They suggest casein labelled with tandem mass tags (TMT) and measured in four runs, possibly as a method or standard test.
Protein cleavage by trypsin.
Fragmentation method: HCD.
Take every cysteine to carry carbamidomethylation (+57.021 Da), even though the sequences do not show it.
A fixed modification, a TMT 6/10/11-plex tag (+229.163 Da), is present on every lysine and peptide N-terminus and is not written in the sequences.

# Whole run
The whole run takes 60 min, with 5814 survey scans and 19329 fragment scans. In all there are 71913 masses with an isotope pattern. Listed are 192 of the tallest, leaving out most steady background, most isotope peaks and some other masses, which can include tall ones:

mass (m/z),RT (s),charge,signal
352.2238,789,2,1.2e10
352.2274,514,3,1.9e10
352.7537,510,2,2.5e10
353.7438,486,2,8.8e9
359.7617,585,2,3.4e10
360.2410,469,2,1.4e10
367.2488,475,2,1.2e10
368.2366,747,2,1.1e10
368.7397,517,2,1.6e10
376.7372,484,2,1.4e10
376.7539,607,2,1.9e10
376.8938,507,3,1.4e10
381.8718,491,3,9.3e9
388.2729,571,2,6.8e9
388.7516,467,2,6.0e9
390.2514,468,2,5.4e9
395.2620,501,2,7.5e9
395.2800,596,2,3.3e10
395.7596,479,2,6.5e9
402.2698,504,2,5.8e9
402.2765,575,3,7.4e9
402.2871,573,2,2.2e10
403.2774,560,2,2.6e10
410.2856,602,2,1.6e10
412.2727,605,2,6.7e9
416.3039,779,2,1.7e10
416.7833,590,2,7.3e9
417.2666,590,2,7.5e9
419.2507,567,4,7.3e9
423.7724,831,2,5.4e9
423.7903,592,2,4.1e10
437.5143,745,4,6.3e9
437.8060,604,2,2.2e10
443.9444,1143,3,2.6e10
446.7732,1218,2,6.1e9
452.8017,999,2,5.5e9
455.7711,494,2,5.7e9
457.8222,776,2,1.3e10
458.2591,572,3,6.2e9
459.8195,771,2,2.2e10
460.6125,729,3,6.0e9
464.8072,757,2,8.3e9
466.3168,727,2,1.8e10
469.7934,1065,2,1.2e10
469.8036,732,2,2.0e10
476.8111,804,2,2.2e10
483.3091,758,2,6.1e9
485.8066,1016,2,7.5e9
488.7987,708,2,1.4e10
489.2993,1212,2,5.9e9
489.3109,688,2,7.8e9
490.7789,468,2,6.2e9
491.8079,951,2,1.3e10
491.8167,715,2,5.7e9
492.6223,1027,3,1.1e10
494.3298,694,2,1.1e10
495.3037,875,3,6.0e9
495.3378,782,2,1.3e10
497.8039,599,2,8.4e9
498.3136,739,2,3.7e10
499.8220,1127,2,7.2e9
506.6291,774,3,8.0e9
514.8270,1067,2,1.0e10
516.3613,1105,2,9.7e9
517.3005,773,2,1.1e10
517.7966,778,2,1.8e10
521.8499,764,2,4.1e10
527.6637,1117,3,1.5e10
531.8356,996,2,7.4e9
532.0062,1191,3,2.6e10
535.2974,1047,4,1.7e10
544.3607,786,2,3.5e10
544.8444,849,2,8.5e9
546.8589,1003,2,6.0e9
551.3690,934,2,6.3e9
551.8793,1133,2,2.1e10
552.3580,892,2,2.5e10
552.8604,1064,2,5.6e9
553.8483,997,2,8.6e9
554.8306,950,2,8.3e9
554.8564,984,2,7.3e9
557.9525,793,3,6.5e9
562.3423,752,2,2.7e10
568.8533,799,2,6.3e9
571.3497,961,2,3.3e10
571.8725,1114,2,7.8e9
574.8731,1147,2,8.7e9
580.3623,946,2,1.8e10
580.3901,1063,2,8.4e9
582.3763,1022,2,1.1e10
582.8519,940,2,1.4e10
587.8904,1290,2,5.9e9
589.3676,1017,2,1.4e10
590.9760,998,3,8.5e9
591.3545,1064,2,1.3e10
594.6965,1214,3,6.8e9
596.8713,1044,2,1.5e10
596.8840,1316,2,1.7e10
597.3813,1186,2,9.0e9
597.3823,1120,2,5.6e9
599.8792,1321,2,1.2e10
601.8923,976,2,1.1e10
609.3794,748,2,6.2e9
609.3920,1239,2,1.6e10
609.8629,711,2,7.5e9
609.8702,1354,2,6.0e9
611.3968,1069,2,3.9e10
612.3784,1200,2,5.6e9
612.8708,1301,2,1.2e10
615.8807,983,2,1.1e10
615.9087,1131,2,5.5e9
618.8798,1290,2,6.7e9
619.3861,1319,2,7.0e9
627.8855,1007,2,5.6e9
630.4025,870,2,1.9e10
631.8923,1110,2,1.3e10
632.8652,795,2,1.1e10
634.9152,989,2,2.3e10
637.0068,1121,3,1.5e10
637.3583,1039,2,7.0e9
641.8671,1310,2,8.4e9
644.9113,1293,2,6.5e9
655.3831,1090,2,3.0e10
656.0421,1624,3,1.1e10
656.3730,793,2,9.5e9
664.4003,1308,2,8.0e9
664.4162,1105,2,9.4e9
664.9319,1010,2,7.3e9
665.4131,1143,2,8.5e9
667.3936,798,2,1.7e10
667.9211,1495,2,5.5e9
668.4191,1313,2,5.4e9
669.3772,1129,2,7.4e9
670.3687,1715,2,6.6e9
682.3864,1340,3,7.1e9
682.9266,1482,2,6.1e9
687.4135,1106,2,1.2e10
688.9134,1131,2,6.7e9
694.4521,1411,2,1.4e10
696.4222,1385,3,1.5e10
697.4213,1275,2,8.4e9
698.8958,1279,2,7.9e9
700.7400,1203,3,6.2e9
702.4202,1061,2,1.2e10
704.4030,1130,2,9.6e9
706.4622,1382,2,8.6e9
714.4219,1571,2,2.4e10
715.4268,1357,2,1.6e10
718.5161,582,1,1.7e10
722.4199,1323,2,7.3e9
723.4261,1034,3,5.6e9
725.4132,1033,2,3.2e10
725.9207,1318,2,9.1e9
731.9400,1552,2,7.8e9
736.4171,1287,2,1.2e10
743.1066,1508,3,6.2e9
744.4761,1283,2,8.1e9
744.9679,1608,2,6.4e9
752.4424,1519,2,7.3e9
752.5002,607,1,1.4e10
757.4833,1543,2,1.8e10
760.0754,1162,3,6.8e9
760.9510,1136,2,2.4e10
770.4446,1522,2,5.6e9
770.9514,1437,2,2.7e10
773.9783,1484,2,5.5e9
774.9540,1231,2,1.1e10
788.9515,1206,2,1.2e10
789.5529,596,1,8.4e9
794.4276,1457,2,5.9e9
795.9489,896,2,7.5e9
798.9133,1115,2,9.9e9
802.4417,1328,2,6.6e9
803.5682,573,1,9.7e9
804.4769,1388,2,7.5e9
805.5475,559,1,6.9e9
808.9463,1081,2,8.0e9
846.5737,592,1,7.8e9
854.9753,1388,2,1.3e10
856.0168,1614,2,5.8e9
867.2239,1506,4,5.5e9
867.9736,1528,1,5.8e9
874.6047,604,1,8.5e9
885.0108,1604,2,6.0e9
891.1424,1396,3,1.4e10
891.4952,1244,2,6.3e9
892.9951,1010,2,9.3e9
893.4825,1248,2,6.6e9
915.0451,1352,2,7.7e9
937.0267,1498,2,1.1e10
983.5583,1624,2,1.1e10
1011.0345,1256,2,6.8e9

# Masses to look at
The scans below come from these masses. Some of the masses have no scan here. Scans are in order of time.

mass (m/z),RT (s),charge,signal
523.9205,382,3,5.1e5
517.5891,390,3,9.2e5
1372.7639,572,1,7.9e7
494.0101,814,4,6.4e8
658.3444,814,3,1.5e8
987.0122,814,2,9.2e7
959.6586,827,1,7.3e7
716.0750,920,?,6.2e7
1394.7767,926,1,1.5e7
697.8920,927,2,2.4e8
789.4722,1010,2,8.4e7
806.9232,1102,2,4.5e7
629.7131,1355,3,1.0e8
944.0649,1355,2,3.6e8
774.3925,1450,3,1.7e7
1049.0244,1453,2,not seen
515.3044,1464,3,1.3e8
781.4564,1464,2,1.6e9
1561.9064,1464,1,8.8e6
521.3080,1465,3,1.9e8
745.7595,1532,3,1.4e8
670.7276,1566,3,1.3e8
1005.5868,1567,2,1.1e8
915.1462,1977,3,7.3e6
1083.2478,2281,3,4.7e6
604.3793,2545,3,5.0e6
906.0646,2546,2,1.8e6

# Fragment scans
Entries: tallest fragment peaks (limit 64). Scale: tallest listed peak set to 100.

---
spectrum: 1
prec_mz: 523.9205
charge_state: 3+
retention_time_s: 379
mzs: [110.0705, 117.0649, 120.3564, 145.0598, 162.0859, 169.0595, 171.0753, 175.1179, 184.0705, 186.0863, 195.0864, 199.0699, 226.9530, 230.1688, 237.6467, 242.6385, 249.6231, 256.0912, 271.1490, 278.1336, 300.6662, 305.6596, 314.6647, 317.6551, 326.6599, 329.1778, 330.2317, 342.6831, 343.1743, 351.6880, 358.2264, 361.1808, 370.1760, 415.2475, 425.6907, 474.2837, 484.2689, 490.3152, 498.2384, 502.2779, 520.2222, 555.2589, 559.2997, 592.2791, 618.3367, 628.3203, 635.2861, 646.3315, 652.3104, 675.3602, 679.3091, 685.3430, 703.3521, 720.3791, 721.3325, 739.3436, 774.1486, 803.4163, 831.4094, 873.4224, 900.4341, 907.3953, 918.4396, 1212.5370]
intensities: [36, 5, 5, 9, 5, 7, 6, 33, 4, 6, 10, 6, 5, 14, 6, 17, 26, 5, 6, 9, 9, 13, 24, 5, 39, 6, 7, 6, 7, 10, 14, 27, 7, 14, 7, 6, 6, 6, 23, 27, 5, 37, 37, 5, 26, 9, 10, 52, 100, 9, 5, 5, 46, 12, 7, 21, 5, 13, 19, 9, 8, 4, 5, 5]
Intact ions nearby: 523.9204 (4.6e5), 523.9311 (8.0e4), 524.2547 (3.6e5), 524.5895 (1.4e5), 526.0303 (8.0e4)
Best match: QGSGSGQSPGHGQ(deam)R
Certainty: confident
Other candidates: none
Annotated peaks: 110.0705 (imm(H)), 117.0649 (internal-GS-CO), 145.0598 (internal-GS), 175.1179 (y1), 186.0863 (internal-GQ), 195.0864 (internal-GH), 230.1688 (intact tag), 249.6231 (y4++), 278.1336 (y5++), 326.6599 (y6++), 330.2317 (a1), 358.2264 (b1), 361.1808 (y3), 370.1760 (y7++), 415.2475 (b2), 425.6907 (y8-NH3++), 474.2837 (a3), 484.2689 (b3-H2O), 498.2384 (y4), 502.2779 (b3), 555.2589 (y5), 559.2997 (b4), 618.3367 (a5), 628.3203 (b5-H2O), 635.2861 (y6-NH3), 646.3315 (b5), 652.3104 (y6), 675.3602 (a6), 685.3430 (b6-H2O), 703.3521 (b6), 721.3325 (y7-H2O), 739.3436 (y7), 803.4163 (a7), 831.4094 (b7), 900.4341 (b8-H2O), 907.3953 (y9-NH3), 918.4396 (b8), 1212.5370 (y13)

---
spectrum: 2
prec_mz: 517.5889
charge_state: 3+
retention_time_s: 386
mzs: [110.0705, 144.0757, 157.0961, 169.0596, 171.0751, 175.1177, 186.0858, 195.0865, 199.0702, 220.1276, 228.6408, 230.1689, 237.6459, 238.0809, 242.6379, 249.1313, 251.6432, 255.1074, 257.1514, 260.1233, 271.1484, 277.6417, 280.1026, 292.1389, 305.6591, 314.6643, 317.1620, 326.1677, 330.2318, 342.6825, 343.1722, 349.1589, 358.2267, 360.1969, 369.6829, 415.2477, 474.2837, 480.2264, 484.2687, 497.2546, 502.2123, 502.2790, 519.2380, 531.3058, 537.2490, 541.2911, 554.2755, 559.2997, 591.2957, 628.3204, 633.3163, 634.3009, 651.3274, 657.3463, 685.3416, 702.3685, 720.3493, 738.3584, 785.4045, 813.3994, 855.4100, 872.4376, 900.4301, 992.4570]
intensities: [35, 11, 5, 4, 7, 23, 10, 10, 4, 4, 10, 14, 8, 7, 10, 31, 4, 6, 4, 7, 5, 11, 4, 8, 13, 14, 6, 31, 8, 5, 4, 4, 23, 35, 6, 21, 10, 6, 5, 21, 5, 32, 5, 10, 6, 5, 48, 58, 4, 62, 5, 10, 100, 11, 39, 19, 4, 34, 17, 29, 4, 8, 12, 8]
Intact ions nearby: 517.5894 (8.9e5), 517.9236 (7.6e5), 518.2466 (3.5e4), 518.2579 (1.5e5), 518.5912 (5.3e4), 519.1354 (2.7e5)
Relative to scan 1, this peptide measures about 18.99 Da lighter. The peaks in common include that scan's b1, b2, b3, b4 and y1.
Best match: QGSGS(-h2o)GQSPGHGQR
Certainty: probable
Other candidates: none
Annotated peaks: 110.0705 (imm(H)), 175.1177 (y1), 186.0858 (internal-GQ), 195.0865 (internal-GH), 230.1689 (intact tag), 249.1313 (y4++), 255.1074 (internal-S(-h2o)GQ), 277.6417 (y5++), 292.1389 (internal-PGH), 326.1677 (y6++), 330.2318 (a1), 343.1722 (y3-NH3), 349.1589 (internal-PGHG), 358.2267 (b1), 360.1969 (y3), 369.6829 (y7++), 415.2477 (b2), 474.2837 (a3), 480.2264 (y4-NH3), 484.2687 (b3-H2O), 497.2546 (y4), 502.2790 (b3), 531.3058 (a4), 537.2490 (y5-NH3), 541.2911 (b4-H2O), 554.2755 (y5), 559.2997 (b4), 628.3204 (b5), 634.3009 (y6-NH3), 651.3274 (y6), 657.3463 (a6), 685.3416 (b6), 720.3493 (y7-H2O), 738.3584 (y7), 785.4045 (a7), 813.3994 (b7), 872.4376 (a8), 900.4301 (b8), 992.4570 (y10)

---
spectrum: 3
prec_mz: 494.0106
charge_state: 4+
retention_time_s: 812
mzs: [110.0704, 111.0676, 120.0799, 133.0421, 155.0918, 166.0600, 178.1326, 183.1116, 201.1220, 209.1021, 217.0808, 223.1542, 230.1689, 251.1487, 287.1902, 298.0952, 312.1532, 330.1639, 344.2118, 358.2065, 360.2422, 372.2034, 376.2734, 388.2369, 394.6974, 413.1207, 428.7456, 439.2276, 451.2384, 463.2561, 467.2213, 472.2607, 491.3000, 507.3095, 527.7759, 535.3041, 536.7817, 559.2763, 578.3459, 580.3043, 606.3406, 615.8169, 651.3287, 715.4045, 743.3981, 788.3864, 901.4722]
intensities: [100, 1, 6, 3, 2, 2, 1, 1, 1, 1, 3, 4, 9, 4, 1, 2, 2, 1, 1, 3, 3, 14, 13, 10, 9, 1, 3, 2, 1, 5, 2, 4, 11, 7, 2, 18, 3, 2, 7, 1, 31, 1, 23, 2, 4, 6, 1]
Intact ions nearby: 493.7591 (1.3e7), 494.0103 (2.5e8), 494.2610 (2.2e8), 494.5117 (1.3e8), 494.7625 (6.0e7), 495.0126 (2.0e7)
Best match: GTFAHLSELHCDK
Certainty: confident
Other candidates: none
Annotated peaks: 110.0704 (imm(H)), 120.0799 (imm(F)), 133.0421 (imm(C(cam))), 183.1116 (internal-LS-H2O), 201.1220 (internal-LS), 209.1021 (internal-AH), 217.0808 (internal-SE), 223.1542 (internal-HL-CO), 230.1689 (intact tag), 251.1487 (internal-HL), 287.1902 (b1), 298.0952 (internal-HC), 312.1532 (internal-LSE-H2O), 330.1639 (internal-LSE), 360.2422 (a2), 372.2034 (b5++), 376.2734 (y1), 388.2369 (b2), 394.6974 (y4++), 413.1207 (internal-HCD), 428.7456 (b6++), 451.2384 (y5++), 463.2561 (b7-H2O++), 467.2213 (internal-HLSE), 472.2607 (b7++), 491.3000 (y2), 507.3095 (a3), 527.7759 (b8-H2O++), 535.3041 (b3), 536.7817 (b8++), 559.2763 (y7++), 578.3459 (a4), 606.3406 (b4), 615.8169 (y8++), 651.3287 (y3), 715.4045 (a5), 743.3981 (b5), 788.3864 (y4), 901.4722 (y5)

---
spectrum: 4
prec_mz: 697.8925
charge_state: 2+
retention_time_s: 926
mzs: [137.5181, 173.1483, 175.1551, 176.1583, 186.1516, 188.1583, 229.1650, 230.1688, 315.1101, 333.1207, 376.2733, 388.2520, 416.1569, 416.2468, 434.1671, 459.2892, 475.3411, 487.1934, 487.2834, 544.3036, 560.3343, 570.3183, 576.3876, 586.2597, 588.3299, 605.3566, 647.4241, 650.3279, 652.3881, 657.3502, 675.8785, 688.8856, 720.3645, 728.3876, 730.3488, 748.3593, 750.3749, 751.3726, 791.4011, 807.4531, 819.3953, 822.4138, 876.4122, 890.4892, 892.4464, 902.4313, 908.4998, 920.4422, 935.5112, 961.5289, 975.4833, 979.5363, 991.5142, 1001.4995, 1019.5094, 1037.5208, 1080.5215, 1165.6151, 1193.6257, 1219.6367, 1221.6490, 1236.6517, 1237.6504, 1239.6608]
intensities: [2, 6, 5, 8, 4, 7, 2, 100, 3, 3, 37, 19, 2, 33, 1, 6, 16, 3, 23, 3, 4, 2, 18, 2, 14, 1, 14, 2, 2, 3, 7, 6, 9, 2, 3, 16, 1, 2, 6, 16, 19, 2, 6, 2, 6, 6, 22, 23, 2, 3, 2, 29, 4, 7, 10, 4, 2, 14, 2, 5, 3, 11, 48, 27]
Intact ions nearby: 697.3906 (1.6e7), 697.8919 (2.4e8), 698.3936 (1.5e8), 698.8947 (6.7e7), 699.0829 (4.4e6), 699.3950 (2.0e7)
Best match: WATCATVK
Certainty: confident
Other candidates: none
Annotated peaks: 230.1688 (intact tag), 315.1101 (internal-ATC-H2O), 333.1207 (internal-ATC), 376.2733 (y1), 388.2520 (a1), 416.2468 (b1), 434.1671 (internal-TCAT), 459.2892 (a2), 475.3411 (y2), 487.2834 (b2), 560.3343 (a3), 570.3183 (b3-H2O), 576.3876 (y3), 588.3299 (b3), 647.4241 (y4), 688.8856 (p-H2O++), 720.3645 (a4), 730.3488 (b4-H2O), 748.3593 (b4), 791.4011 (a5), 807.4531 (y5), 819.3953 (b5), 890.4892 (y6-H2O), 892.4464 (a6), 902.4313 (b6-H2O), 908.4998 (y6), 920.4422 (b6), 961.5289 (y7-H2O), 979.5363 (y7), 991.5142 (a7), 1001.4995 (b7-H2O), 1019.5094 (b7)

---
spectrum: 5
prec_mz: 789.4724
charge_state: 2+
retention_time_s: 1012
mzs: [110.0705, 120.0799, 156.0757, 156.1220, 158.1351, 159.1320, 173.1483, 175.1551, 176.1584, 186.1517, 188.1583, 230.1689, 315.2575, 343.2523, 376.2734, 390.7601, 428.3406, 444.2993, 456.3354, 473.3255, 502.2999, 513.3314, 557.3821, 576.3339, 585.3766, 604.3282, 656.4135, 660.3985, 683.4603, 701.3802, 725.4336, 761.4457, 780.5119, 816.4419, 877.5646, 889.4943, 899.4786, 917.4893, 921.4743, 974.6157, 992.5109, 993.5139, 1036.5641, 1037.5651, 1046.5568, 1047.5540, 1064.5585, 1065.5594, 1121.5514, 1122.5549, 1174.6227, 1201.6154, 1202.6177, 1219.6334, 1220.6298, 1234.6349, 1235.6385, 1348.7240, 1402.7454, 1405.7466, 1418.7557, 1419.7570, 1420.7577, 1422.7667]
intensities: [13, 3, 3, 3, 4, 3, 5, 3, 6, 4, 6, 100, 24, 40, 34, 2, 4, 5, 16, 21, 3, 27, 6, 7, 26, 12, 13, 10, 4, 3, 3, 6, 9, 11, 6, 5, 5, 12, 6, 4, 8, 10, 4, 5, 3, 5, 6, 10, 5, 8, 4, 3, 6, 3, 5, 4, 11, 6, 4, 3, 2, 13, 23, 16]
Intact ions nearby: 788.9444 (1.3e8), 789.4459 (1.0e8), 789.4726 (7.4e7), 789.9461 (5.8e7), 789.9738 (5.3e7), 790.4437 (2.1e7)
Best match: ITCPPPPIPK
Certainty: confident
Other candidates: none
Annotated peaks: 230.1689 (intact tag), 315.2575 (a1), 343.2523 (b1), 376.2734 (y1), 390.7601 (y5++), 444.2993 (b2), 473.3255 (y2), 502.2999 (internal-PPPPI), 576.3339 (a3), 604.3282 (b3), 683.4603 (y4), 701.3802 (b4), 780.5119 (y5), 877.5646 (y6), 974.6157 (y7)
Probably mixed in: LLEACTFHK, 2+, precursor 788.94. Ions: 456.3354 (b2), 513.3314 (y2), 585.3766 (b3), 656.4135 (b4), 660.3985 (y3), 761.4457 (y4), 816.4419 (b5), 917.4893 (b6), 921.4743 (y5), 992.5109 (y6), 1064.5585 (b7), 1121.5514 (y7), 1201.6154 (b8), 1234.6349 (y8)

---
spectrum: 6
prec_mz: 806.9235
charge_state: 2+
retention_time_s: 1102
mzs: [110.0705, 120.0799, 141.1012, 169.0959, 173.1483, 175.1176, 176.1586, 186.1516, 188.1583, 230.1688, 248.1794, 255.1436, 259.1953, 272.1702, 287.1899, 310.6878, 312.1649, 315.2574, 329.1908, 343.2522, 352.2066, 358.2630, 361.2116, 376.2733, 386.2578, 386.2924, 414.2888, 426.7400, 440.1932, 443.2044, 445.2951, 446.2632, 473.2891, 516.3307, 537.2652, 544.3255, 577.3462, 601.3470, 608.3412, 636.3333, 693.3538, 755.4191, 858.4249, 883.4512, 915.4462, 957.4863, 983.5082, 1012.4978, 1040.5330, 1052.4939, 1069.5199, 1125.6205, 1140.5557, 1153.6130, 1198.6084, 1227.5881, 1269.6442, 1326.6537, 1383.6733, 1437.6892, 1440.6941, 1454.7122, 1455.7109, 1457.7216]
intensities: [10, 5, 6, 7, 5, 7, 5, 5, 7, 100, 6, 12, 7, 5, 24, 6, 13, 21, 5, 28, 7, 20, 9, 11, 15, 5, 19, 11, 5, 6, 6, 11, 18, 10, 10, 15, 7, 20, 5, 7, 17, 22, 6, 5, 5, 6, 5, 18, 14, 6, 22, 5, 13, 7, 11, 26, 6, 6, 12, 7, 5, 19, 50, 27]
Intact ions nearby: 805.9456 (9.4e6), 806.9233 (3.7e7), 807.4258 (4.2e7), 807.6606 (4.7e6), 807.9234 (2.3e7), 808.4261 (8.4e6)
Best match: GVSAGPGPMGLMGPR
Certainty: confident
Other candidates: none
Annotated peaks: 175.1176 (y1), 230.1688 (intact tag), 255.1436 (y2-NH3), 259.1953 (a1), 272.1702 (y2), 287.1899 (b1), 312.1649 (y3-NH3), 329.1908 (y3), 358.2630 (a2), 386.2578 (b2), 440.1932 (internal-PGPMG), 443.2044 (y4-NH3), 445.2951 (a3), 473.2891 (b3), 516.3307 (a4), 544.3255 (b4), 601.3470 (b5), 755.4191 (b7), 858.4249 (y8), 915.4462 (y9), 983.5082 (b9), 1012.4978 (y10), 1040.5330 (b10), 1052.4939 (y11-NH3), 1069.5199 (y11), 1125.6205 (a11), 1140.5557 (y12), 1153.6130 (b11), 1227.5881 (y13), 1326.6537 (y14)

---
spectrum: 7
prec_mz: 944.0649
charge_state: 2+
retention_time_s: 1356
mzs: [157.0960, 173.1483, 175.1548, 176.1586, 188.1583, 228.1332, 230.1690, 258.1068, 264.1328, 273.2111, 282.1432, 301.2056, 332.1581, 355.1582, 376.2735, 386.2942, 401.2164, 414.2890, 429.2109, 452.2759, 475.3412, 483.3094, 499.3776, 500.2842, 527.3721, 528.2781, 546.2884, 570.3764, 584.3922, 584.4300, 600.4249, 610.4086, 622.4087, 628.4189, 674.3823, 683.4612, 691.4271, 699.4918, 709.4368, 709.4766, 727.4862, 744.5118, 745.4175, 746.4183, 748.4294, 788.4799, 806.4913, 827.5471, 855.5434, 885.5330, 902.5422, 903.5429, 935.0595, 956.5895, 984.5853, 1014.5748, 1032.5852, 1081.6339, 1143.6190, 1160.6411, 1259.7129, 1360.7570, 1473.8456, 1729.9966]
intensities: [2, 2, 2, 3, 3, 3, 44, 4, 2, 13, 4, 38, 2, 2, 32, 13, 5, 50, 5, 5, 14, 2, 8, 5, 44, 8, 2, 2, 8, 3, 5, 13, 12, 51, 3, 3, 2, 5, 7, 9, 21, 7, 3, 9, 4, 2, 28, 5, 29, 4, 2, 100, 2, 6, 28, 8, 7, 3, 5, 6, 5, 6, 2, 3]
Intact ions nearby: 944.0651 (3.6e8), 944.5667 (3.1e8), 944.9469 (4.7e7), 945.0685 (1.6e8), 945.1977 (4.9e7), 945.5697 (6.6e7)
Best match: ALLTVQEPPSFVK
Certainty: confident
Other candidates: none
Annotated peaks: 228.1332 (internal-VQ), 230.1690 (intact tag), 258.1068 (internal-QE), 264.1328 (internal-PPS-H2O), 273.2111 (a1), 282.1432 (internal-PPS), 301.2056 (b1), 332.1581 (internal-PSF), 355.1582 (internal-QEP), 376.2735 (y1), 386.2942 (a2), 414.2890 (b2), 429.2109 (internal-PPSF), 452.2759 (y6++), 475.3412 (y2), 499.3776 (a3), 527.3721 (b3), 528.2781 (internal-PPSFV), 600.4249 (a4), 610.4086 (b4-H2O), 622.4087 (y3), 628.4189 (b4), 691.4271 (y4-H2O), 699.4918 (a5), 709.4368 (y4), 709.4766 (b5-H2O), 727.4862 (b5), 788.4799 (y5-H2O), 806.4913 (y5), 827.5471 (a6), 855.5434 (b6), 885.5330 (y6-H2O), 903.5429 (y6), 935.0595 (p-H2O++), 956.5895 (a7), 984.5853 (b7), 1014.5748 (y7-H2O), 1032.5852 (y7), 1081.6339 (b8), 1143.6190 (y8-NH3), 1160.6411 (y8), 1259.7129 (y9), 1360.7570 (y10), 1473.8456 (y11)

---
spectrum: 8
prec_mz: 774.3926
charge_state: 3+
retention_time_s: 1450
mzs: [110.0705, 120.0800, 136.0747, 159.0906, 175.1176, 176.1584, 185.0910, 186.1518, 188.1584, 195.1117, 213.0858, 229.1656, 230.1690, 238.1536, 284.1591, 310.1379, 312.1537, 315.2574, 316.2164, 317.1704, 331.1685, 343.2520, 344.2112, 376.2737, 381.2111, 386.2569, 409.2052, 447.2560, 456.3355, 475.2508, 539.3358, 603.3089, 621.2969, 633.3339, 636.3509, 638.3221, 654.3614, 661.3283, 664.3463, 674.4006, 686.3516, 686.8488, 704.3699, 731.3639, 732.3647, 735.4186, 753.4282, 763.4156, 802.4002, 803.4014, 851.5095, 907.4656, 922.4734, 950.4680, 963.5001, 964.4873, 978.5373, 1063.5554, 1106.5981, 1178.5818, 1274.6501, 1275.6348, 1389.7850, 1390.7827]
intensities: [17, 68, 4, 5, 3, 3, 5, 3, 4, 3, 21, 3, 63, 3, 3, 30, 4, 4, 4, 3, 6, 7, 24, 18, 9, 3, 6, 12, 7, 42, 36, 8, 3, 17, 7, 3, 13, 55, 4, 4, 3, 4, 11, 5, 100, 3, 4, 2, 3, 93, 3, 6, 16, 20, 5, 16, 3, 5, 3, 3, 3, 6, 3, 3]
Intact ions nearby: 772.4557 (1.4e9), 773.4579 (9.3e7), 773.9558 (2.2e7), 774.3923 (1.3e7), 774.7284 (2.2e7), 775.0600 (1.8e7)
Best match: no reliable match

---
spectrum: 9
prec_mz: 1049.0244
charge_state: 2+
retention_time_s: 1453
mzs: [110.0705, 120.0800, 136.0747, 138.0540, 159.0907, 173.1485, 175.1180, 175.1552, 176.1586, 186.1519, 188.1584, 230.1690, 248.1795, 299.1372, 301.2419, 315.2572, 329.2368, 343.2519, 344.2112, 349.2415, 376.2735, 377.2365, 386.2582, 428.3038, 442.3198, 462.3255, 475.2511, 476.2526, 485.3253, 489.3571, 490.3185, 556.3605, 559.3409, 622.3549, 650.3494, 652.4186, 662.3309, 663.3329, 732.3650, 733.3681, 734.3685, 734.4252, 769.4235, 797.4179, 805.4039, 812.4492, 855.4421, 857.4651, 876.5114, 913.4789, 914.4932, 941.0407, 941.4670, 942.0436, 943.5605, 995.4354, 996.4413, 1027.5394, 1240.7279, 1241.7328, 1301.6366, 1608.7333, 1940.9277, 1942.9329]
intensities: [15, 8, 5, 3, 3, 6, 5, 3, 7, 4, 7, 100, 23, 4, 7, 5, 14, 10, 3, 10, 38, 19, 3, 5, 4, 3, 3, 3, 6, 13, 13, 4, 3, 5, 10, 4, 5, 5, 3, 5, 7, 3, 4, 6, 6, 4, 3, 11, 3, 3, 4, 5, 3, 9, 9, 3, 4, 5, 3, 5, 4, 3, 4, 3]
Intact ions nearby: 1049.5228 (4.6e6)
Best match: FLCFGSEGGTCYIK
Certainty: confident
Other candidates: none
Annotated peaks: 120.0800 (imm(F)), 136.0747 (imm(Y)), 230.1690 (intact tag), 349.2415 (a1), 376.2735 (y1), 377.2365 (b1), 462.3255 (a2), 489.3571 (y2), 490.3185 (b2), 622.3549 (a3), 650.3494 (b3), 652.4186 (y3), 769.4235 (a4), 797.4179 (b4), 812.4492 (y4), 913.4789 (a6), 941.4670 (b6), 1027.5394 (y7)

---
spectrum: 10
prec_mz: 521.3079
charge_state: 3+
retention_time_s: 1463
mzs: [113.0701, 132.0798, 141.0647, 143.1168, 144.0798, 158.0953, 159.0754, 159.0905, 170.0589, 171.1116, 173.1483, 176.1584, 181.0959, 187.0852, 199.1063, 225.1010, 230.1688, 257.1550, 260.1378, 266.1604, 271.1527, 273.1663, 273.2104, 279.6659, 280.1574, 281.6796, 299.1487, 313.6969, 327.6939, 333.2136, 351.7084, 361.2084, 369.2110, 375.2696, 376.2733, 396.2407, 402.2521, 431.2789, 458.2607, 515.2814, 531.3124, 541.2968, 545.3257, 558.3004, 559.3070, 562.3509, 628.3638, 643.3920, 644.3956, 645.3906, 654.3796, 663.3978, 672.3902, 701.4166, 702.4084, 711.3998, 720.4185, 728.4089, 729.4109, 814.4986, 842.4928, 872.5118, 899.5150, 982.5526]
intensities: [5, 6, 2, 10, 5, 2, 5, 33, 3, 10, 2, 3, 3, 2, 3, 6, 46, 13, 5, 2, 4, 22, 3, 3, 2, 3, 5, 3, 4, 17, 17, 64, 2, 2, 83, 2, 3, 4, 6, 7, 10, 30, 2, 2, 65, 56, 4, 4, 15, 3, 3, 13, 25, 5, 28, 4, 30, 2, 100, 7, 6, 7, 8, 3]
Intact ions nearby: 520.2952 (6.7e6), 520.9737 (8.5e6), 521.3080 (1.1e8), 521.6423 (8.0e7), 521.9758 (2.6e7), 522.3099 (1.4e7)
Best match: MPTLGLGTWK
Certainty: confident
Other candidates: none
Annotated peaks: 141.0647 (internal-GT-H2O), 143.1168 (internal-LG-CO), 159.0754 (internal-GT), 159.0905 (imm(W)), 171.1116 (internal-LG), 181.0959 (internal-PT-H2O), 199.1063 (internal-PT), 230.1688 (intact tag), 273.1663 (y2-NH3++), 281.6796 (y2++), 333.2136 (a1), 351.7084 (y4-H2O++), 361.2084 (b1), 369.2110 (internal-PTLG), 376.2733 (y1), 458.2607 (b2), 531.3124 (a3), 541.2968 (b3-H2O), 545.3257 (y2-NH3), 559.3070 (b3), 562.3509 (y2), 644.3956 (a4), 645.3906 (y3-H2O), 654.3796 (b4-H2O), 663.3978 (y3), 672.3902 (b4), 701.4166 (a5), 702.4084 (y4-H2O), 711.3998 (b5-H2O), 720.4185 (y4), 729.4109 (b5), 814.4986 (a6), 842.4928 (b6), 872.5118 (y6-H2O), 899.5150 (b7), 982.5526 (b8-H2O)

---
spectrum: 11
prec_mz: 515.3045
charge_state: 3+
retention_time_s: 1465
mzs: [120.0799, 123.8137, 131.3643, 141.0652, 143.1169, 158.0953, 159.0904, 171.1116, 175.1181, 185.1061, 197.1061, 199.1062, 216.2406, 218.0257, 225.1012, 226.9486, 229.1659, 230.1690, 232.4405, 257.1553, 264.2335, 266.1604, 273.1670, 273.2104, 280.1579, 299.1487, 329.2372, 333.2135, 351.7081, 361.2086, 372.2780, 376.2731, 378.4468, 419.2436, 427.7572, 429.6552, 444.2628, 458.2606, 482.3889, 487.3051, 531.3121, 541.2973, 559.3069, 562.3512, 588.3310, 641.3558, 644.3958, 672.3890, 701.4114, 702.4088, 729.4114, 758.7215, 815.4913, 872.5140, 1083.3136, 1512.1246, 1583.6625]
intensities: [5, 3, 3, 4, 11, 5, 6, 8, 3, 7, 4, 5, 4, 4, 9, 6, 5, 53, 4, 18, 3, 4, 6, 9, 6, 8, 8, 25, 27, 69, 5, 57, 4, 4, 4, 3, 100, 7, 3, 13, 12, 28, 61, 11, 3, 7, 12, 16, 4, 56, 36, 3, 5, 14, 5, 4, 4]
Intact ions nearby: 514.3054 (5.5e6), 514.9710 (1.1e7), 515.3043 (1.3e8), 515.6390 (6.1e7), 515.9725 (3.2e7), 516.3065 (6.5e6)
Relative to scan 10, the neutral mass is about 18.01 Da lighter. Recurring here: scan 10's b1, b2, b3, b4, b5, y1 and y2. Shifted by that mass: that scan's y4 to 702.4088.
Best match: MPTLGLGT(-h2o)WK
Certainty: probable
Other candidates: none
Annotated peaks: 141.0652 (internal-GT(-h2o)), 143.1169 (internal-LG-CO), 159.0904 (imm(W)), 171.1116 (internal-LG), 199.1062 (internal-PT), 230.1690 (intact tag), 273.1670 (y2-NH3++), 333.2135 (a1), 351.7081 (y4++), 361.2086 (b1), 376.2731 (y1), 427.7572 (y6-H2O++), 458.2606 (b2), 531.3121 (a3), 541.2973 (b3-H2O), 559.3069 (b3), 562.3512 (y2), 644.3958 (a4), 672.3890 (b4), 702.4088 (y4), 729.4114 (b5), 815.4913 (y5), 872.5140 (y6)

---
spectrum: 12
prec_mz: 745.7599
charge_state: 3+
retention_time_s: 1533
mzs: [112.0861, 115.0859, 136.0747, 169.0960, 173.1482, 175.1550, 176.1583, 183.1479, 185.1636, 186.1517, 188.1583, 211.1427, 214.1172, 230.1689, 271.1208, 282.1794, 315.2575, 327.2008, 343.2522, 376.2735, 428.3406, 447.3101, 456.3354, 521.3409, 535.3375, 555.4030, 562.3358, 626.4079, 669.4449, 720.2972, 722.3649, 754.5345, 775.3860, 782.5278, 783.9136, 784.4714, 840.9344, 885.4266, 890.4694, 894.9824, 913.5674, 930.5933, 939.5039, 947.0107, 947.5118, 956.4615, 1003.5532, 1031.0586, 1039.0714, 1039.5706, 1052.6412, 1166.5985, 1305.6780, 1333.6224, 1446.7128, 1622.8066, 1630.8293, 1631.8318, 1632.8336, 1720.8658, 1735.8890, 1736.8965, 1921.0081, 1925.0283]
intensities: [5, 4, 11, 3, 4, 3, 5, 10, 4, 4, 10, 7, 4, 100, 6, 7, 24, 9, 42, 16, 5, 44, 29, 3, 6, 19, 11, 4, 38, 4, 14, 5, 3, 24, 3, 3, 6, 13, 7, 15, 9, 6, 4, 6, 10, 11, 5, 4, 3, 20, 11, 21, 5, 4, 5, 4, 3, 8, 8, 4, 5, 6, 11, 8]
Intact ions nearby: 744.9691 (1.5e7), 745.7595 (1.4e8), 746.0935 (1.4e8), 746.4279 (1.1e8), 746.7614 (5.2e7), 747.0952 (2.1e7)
Best match: LIVNLMRPLAYCDAK
Certainty: confident
Other candidates: none
Annotated peaks: 112.0861 (imm(R-NH3)), 136.0747 (imm(Y)), 183.1479 (internal-PL-CO), 211.1427 (internal-PL), 214.1172 (internal-VN), 230.1689 (intact tag), 282.1794 (internal-PLA), 315.2575 (a1), 327.2008 (internal-IVN), 343.2522 (b1), 376.2735 (y1), 428.3406 (a2), 447.3101 (y2), 456.3354 (b2), 535.3375 (b7++), 555.4030 (b3), 562.3358 (y3), 669.4449 (b4), 720.2972 (internal-PLAYCD), 722.3649 (y4), 754.5345 (a5), 782.5278 (b5), 783.9136 (y11++), 840.9344 (y12++), 885.4266 (y5), 890.4694 (y13++), 894.9824 (b13++), 913.5674 (b6), 947.0107 (y14++), 947.5118 (y14++ M+1), 956.4615 (y6), 1052.6412 (b7-NH3), 1166.5985 (y8), 1305.6780 (y9-NH3)

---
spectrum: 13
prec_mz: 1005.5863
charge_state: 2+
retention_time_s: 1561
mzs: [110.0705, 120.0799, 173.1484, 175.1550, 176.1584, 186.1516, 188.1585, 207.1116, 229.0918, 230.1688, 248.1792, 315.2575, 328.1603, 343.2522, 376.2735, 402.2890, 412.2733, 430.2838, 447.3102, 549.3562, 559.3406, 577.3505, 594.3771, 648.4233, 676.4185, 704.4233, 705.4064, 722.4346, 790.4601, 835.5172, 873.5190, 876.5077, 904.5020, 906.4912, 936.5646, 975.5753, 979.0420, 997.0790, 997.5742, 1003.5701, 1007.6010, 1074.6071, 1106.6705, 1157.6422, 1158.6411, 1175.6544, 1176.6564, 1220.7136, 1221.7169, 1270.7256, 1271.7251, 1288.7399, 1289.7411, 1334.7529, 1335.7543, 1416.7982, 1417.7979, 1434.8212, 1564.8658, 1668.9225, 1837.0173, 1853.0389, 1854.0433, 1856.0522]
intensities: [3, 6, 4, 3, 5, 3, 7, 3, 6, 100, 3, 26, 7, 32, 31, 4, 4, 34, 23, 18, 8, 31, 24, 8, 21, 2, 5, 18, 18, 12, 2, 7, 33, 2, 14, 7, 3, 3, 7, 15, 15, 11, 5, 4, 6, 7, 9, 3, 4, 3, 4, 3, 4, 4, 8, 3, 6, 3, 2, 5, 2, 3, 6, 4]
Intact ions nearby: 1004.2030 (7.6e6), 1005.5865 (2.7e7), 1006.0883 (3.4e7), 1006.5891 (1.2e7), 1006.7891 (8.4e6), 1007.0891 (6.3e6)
Best match: ISFVNNVATLQFAK
Certainty: confident
Other candidates: none
Annotated peaks: 120.0799 (imm(F)), 229.0918 (internal-NN), 230.1688 (intact tag), 315.2575 (a1), 328.1603 (internal-VNN), 343.2522 (b1), 376.2735 (y1), 402.2890 (a2), 412.2733 (b2-H2O), 430.2838 (b2), 447.3102 (y2), 549.3562 (a3), 559.3406 (b3-H2O), 577.3505 (b3), 594.3771 (y3), 648.4233 (a4), 676.4185 (b4), 704.4233 (y4-H2O), 705.4064 (y4-NH3), 722.4346 (y4), 790.4601 (b5), 835.5172 (y5), 876.5077 (a6), 904.5020 (b6), 936.5646 (y6), 975.5753 (a7), 997.0790 (p-NH3++), 997.5742 (p-NH3++ M+1), 1003.5701 (b7), 1007.6010 (y7), 1074.6071 (b8), 1106.6705 (y8), 1157.6422 (b9-H2O), 1158.6411 (b9-H2O M+1), 1175.6544 (b9), 1176.6564 (b9 M+1), 1220.7136 (y9), 1221.7169 (y9 M+1), 1270.7256 (b10-H2O), 1271.7251 (b10-H2O M+1), 1288.7399 (b10), 1289.7411 (b10 M+1), 1334.7529 (y10), 1416.7982 (b11)

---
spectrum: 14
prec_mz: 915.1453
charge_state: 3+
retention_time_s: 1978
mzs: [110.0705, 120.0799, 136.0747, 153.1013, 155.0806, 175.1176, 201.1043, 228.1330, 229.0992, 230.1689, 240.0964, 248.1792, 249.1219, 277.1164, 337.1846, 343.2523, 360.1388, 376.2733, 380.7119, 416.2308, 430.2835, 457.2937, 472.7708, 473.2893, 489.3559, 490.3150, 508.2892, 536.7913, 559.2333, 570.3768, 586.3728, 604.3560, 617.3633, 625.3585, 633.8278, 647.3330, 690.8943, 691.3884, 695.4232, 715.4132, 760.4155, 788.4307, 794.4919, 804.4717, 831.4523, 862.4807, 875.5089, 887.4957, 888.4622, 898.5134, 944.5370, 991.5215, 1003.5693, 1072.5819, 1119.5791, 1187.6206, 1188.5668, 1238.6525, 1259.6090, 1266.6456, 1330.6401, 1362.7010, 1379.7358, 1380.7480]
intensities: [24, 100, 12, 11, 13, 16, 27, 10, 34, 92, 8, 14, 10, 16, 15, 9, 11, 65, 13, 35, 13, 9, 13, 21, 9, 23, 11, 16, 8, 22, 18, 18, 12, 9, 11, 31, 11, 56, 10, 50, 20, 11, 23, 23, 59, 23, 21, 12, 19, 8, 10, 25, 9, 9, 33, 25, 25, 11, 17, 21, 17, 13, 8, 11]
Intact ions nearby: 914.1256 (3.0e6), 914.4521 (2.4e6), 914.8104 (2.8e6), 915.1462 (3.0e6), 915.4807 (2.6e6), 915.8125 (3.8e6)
Best match: ATMNLALAGDILAAGQDAQCQLLR
Certainty: probable
Other candidates: none
Annotated peaks: 175.1176 (y1), 230.1689 (intact tag), 647.3330 (b4), 760.4155 (b5), 831.4523 (b6), 888.4622 (y7), 944.5370 (b7), 1072.5819 (b9), 1187.6206 (b10), 1188.5668 (y10), 1259.6090 (y11), 1330.6401 (y12)

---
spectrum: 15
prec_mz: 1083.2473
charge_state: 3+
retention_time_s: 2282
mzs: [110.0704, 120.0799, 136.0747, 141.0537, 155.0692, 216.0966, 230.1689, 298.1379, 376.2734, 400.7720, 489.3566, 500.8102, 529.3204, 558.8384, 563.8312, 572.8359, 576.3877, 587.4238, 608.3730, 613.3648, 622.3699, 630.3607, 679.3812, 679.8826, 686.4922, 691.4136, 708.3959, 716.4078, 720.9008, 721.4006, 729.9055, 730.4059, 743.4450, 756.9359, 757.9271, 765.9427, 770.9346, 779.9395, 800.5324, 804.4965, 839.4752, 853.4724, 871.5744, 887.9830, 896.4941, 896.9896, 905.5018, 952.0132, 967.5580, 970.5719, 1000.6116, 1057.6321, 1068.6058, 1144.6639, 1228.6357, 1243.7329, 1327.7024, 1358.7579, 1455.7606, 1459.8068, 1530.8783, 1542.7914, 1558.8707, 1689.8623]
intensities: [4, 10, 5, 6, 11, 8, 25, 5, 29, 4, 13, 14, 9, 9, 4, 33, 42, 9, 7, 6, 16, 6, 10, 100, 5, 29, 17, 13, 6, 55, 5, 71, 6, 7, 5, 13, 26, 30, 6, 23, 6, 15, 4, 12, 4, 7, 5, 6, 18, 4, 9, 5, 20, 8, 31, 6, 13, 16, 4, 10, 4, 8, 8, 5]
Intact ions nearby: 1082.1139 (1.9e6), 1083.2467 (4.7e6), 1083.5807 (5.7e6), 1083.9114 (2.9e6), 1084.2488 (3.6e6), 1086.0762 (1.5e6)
Best match: KVNAEGSVDTVFSQVCTYLDSLK
Certainty: confident
Other candidates: none
Annotated peaks: 120.0799 (imm(F)), 136.0747 (imm(Y)), 216.0966 (internal-SQ), 230.1689 (intact tag), 376.2734 (y1), 400.7720 (b3++), 489.3566 (y2), 500.8102 (b5++), 529.3204 (b6++), 563.8312 (b7-H2O++), 572.8359 (b7++), 576.3877 (y3), 587.4238 (b1), 613.3648 (b8-H2O++), 622.3699 (b8++), 679.8826 (b9++), 686.4922 (b2), 691.4136 (y4), 721.4006 (b10-H2O++), 730.4059 (b10++), 770.9346 (b11-H2O++), 779.9395 (b11++), 800.5324 (b3), 804.4965 (y5), 853.4724 (b12++), 871.5744 (b4), 887.9830 (b13-H2O++), 896.9896 (b13++), 952.0132 (b14-H2O++), 967.5580 (y6), 1000.6116 (b5), 1057.6321 (b6), 1068.6058 (y7), 1144.6639 (b7), 1228.6357 (y8), 1243.7329 (b8), 1327.7024 (y9), 1358.7579 (b9), 1455.7606 (y10), 1459.8068 (b10), 1530.8783 (a11), 1542.7914 (y11), 1558.8707 (b11), 1689.8623 (y12)

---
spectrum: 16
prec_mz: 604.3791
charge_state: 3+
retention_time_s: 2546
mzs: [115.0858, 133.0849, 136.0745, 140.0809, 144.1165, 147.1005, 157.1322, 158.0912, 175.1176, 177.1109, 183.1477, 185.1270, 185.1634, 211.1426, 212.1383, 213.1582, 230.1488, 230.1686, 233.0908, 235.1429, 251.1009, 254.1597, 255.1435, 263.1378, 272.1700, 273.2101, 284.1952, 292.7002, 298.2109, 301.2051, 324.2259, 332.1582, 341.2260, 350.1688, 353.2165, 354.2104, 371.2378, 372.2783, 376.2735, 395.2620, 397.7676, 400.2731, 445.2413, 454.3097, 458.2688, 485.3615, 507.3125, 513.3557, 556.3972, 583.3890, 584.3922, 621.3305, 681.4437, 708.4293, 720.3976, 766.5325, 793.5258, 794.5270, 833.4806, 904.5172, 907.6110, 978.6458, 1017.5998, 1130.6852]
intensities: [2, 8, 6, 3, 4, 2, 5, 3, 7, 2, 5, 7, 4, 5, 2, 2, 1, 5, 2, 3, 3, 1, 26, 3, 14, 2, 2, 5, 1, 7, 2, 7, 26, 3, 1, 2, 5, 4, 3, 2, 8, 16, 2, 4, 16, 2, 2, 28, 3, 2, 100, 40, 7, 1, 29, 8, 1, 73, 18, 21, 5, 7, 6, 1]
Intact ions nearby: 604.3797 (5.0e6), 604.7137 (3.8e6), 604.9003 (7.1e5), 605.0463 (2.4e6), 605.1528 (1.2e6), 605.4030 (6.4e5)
Best match: AVLAPLIALVYSVPR
Certainty: confident
Other candidates: none
Annotated peaks: 136.0745 (imm(Y)), 157.1322 (internal-LA-CO), 158.0912 (y1-NH3), 175.1176 (y1), 183.1477 (internal-PL-CO), 185.1270 (internal-LA), 185.1634 (internal-VL-CO), 211.1426 (internal-PL), 213.1582 (internal-VL), 230.1686 (intact tag), 233.0908 (internal-YS-H2O), 235.1429 (internal-VY-CO), 251.1009 (internal-YS), 254.1597 (y2-H2O), 255.1435 (y2-NH3), 263.1378 (internal-VY), 272.1700 (y2), 273.2101 (a1), 284.1952 (internal-VLA), 298.2109 (internal-LIA), 301.2051 (b1), 324.2259 (internal-PLI), 332.1582 (internal-VYS-H2O), 350.1688 (internal-VYS), 354.2104 (y3-NH3), 371.2378 (y3), 372.2783 (a2), 395.2620 (internal-LAPL), 400.2731 (b2), 458.2688 (y4), 485.3615 (a3), 513.3557 (b3), 556.3972 (a4), 584.3922 (b4), 621.3305 (y5), 681.4437 (b5), 720.3976 (y6), 766.5325 (a6), 794.5270 (b6), 833.4806 (y7), 904.5172 (y8), 907.6110 (b7), 978.6458 (b8), 1017.5998 (y9), 1130.6852 (y10)

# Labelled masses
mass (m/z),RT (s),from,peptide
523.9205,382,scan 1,QGSGSGQSPGHGQ(deam)R
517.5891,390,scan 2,QGSGS(-h2o)GQSPGHGQR
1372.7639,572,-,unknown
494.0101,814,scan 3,GTFAHLSELHCDK
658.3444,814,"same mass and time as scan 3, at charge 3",GTFAHLSELHCDK
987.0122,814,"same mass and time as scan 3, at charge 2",GTFAHLSELHCDK
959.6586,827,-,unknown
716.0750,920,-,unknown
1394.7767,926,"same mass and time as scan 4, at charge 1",WATCATVK
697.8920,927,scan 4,WATCATVK
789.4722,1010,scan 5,ITCPPPPIPK
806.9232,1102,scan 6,GVSAGPGPMGLMGPR
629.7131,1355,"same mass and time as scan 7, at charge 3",ALLTVQEPPSFVK
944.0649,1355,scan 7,ALLTVQEPPSFVK
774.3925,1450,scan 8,unknown
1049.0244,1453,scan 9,FLCFGSEGGTCYIK
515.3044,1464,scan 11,MPTLGLGT(-h2o)WK
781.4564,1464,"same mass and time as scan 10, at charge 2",MPTLGLGTWK
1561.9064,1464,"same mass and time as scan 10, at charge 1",MPTLGLGTWK
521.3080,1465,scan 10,MPTLGLGTWK
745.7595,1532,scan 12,LIVNLMRPLAYCDAK
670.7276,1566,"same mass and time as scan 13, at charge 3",ISFVNNVATLQFAK
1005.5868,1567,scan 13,ISFVNNVATLQFAK
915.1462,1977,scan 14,ATMNLALAGDILAAGQDAQCQLLR
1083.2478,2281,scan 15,KVNAEGSVDTVFSQVCTYLDSLK
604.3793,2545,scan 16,AVLAPLIALVYSVPR
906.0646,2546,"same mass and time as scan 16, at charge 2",AVLAPLIALVYSVPR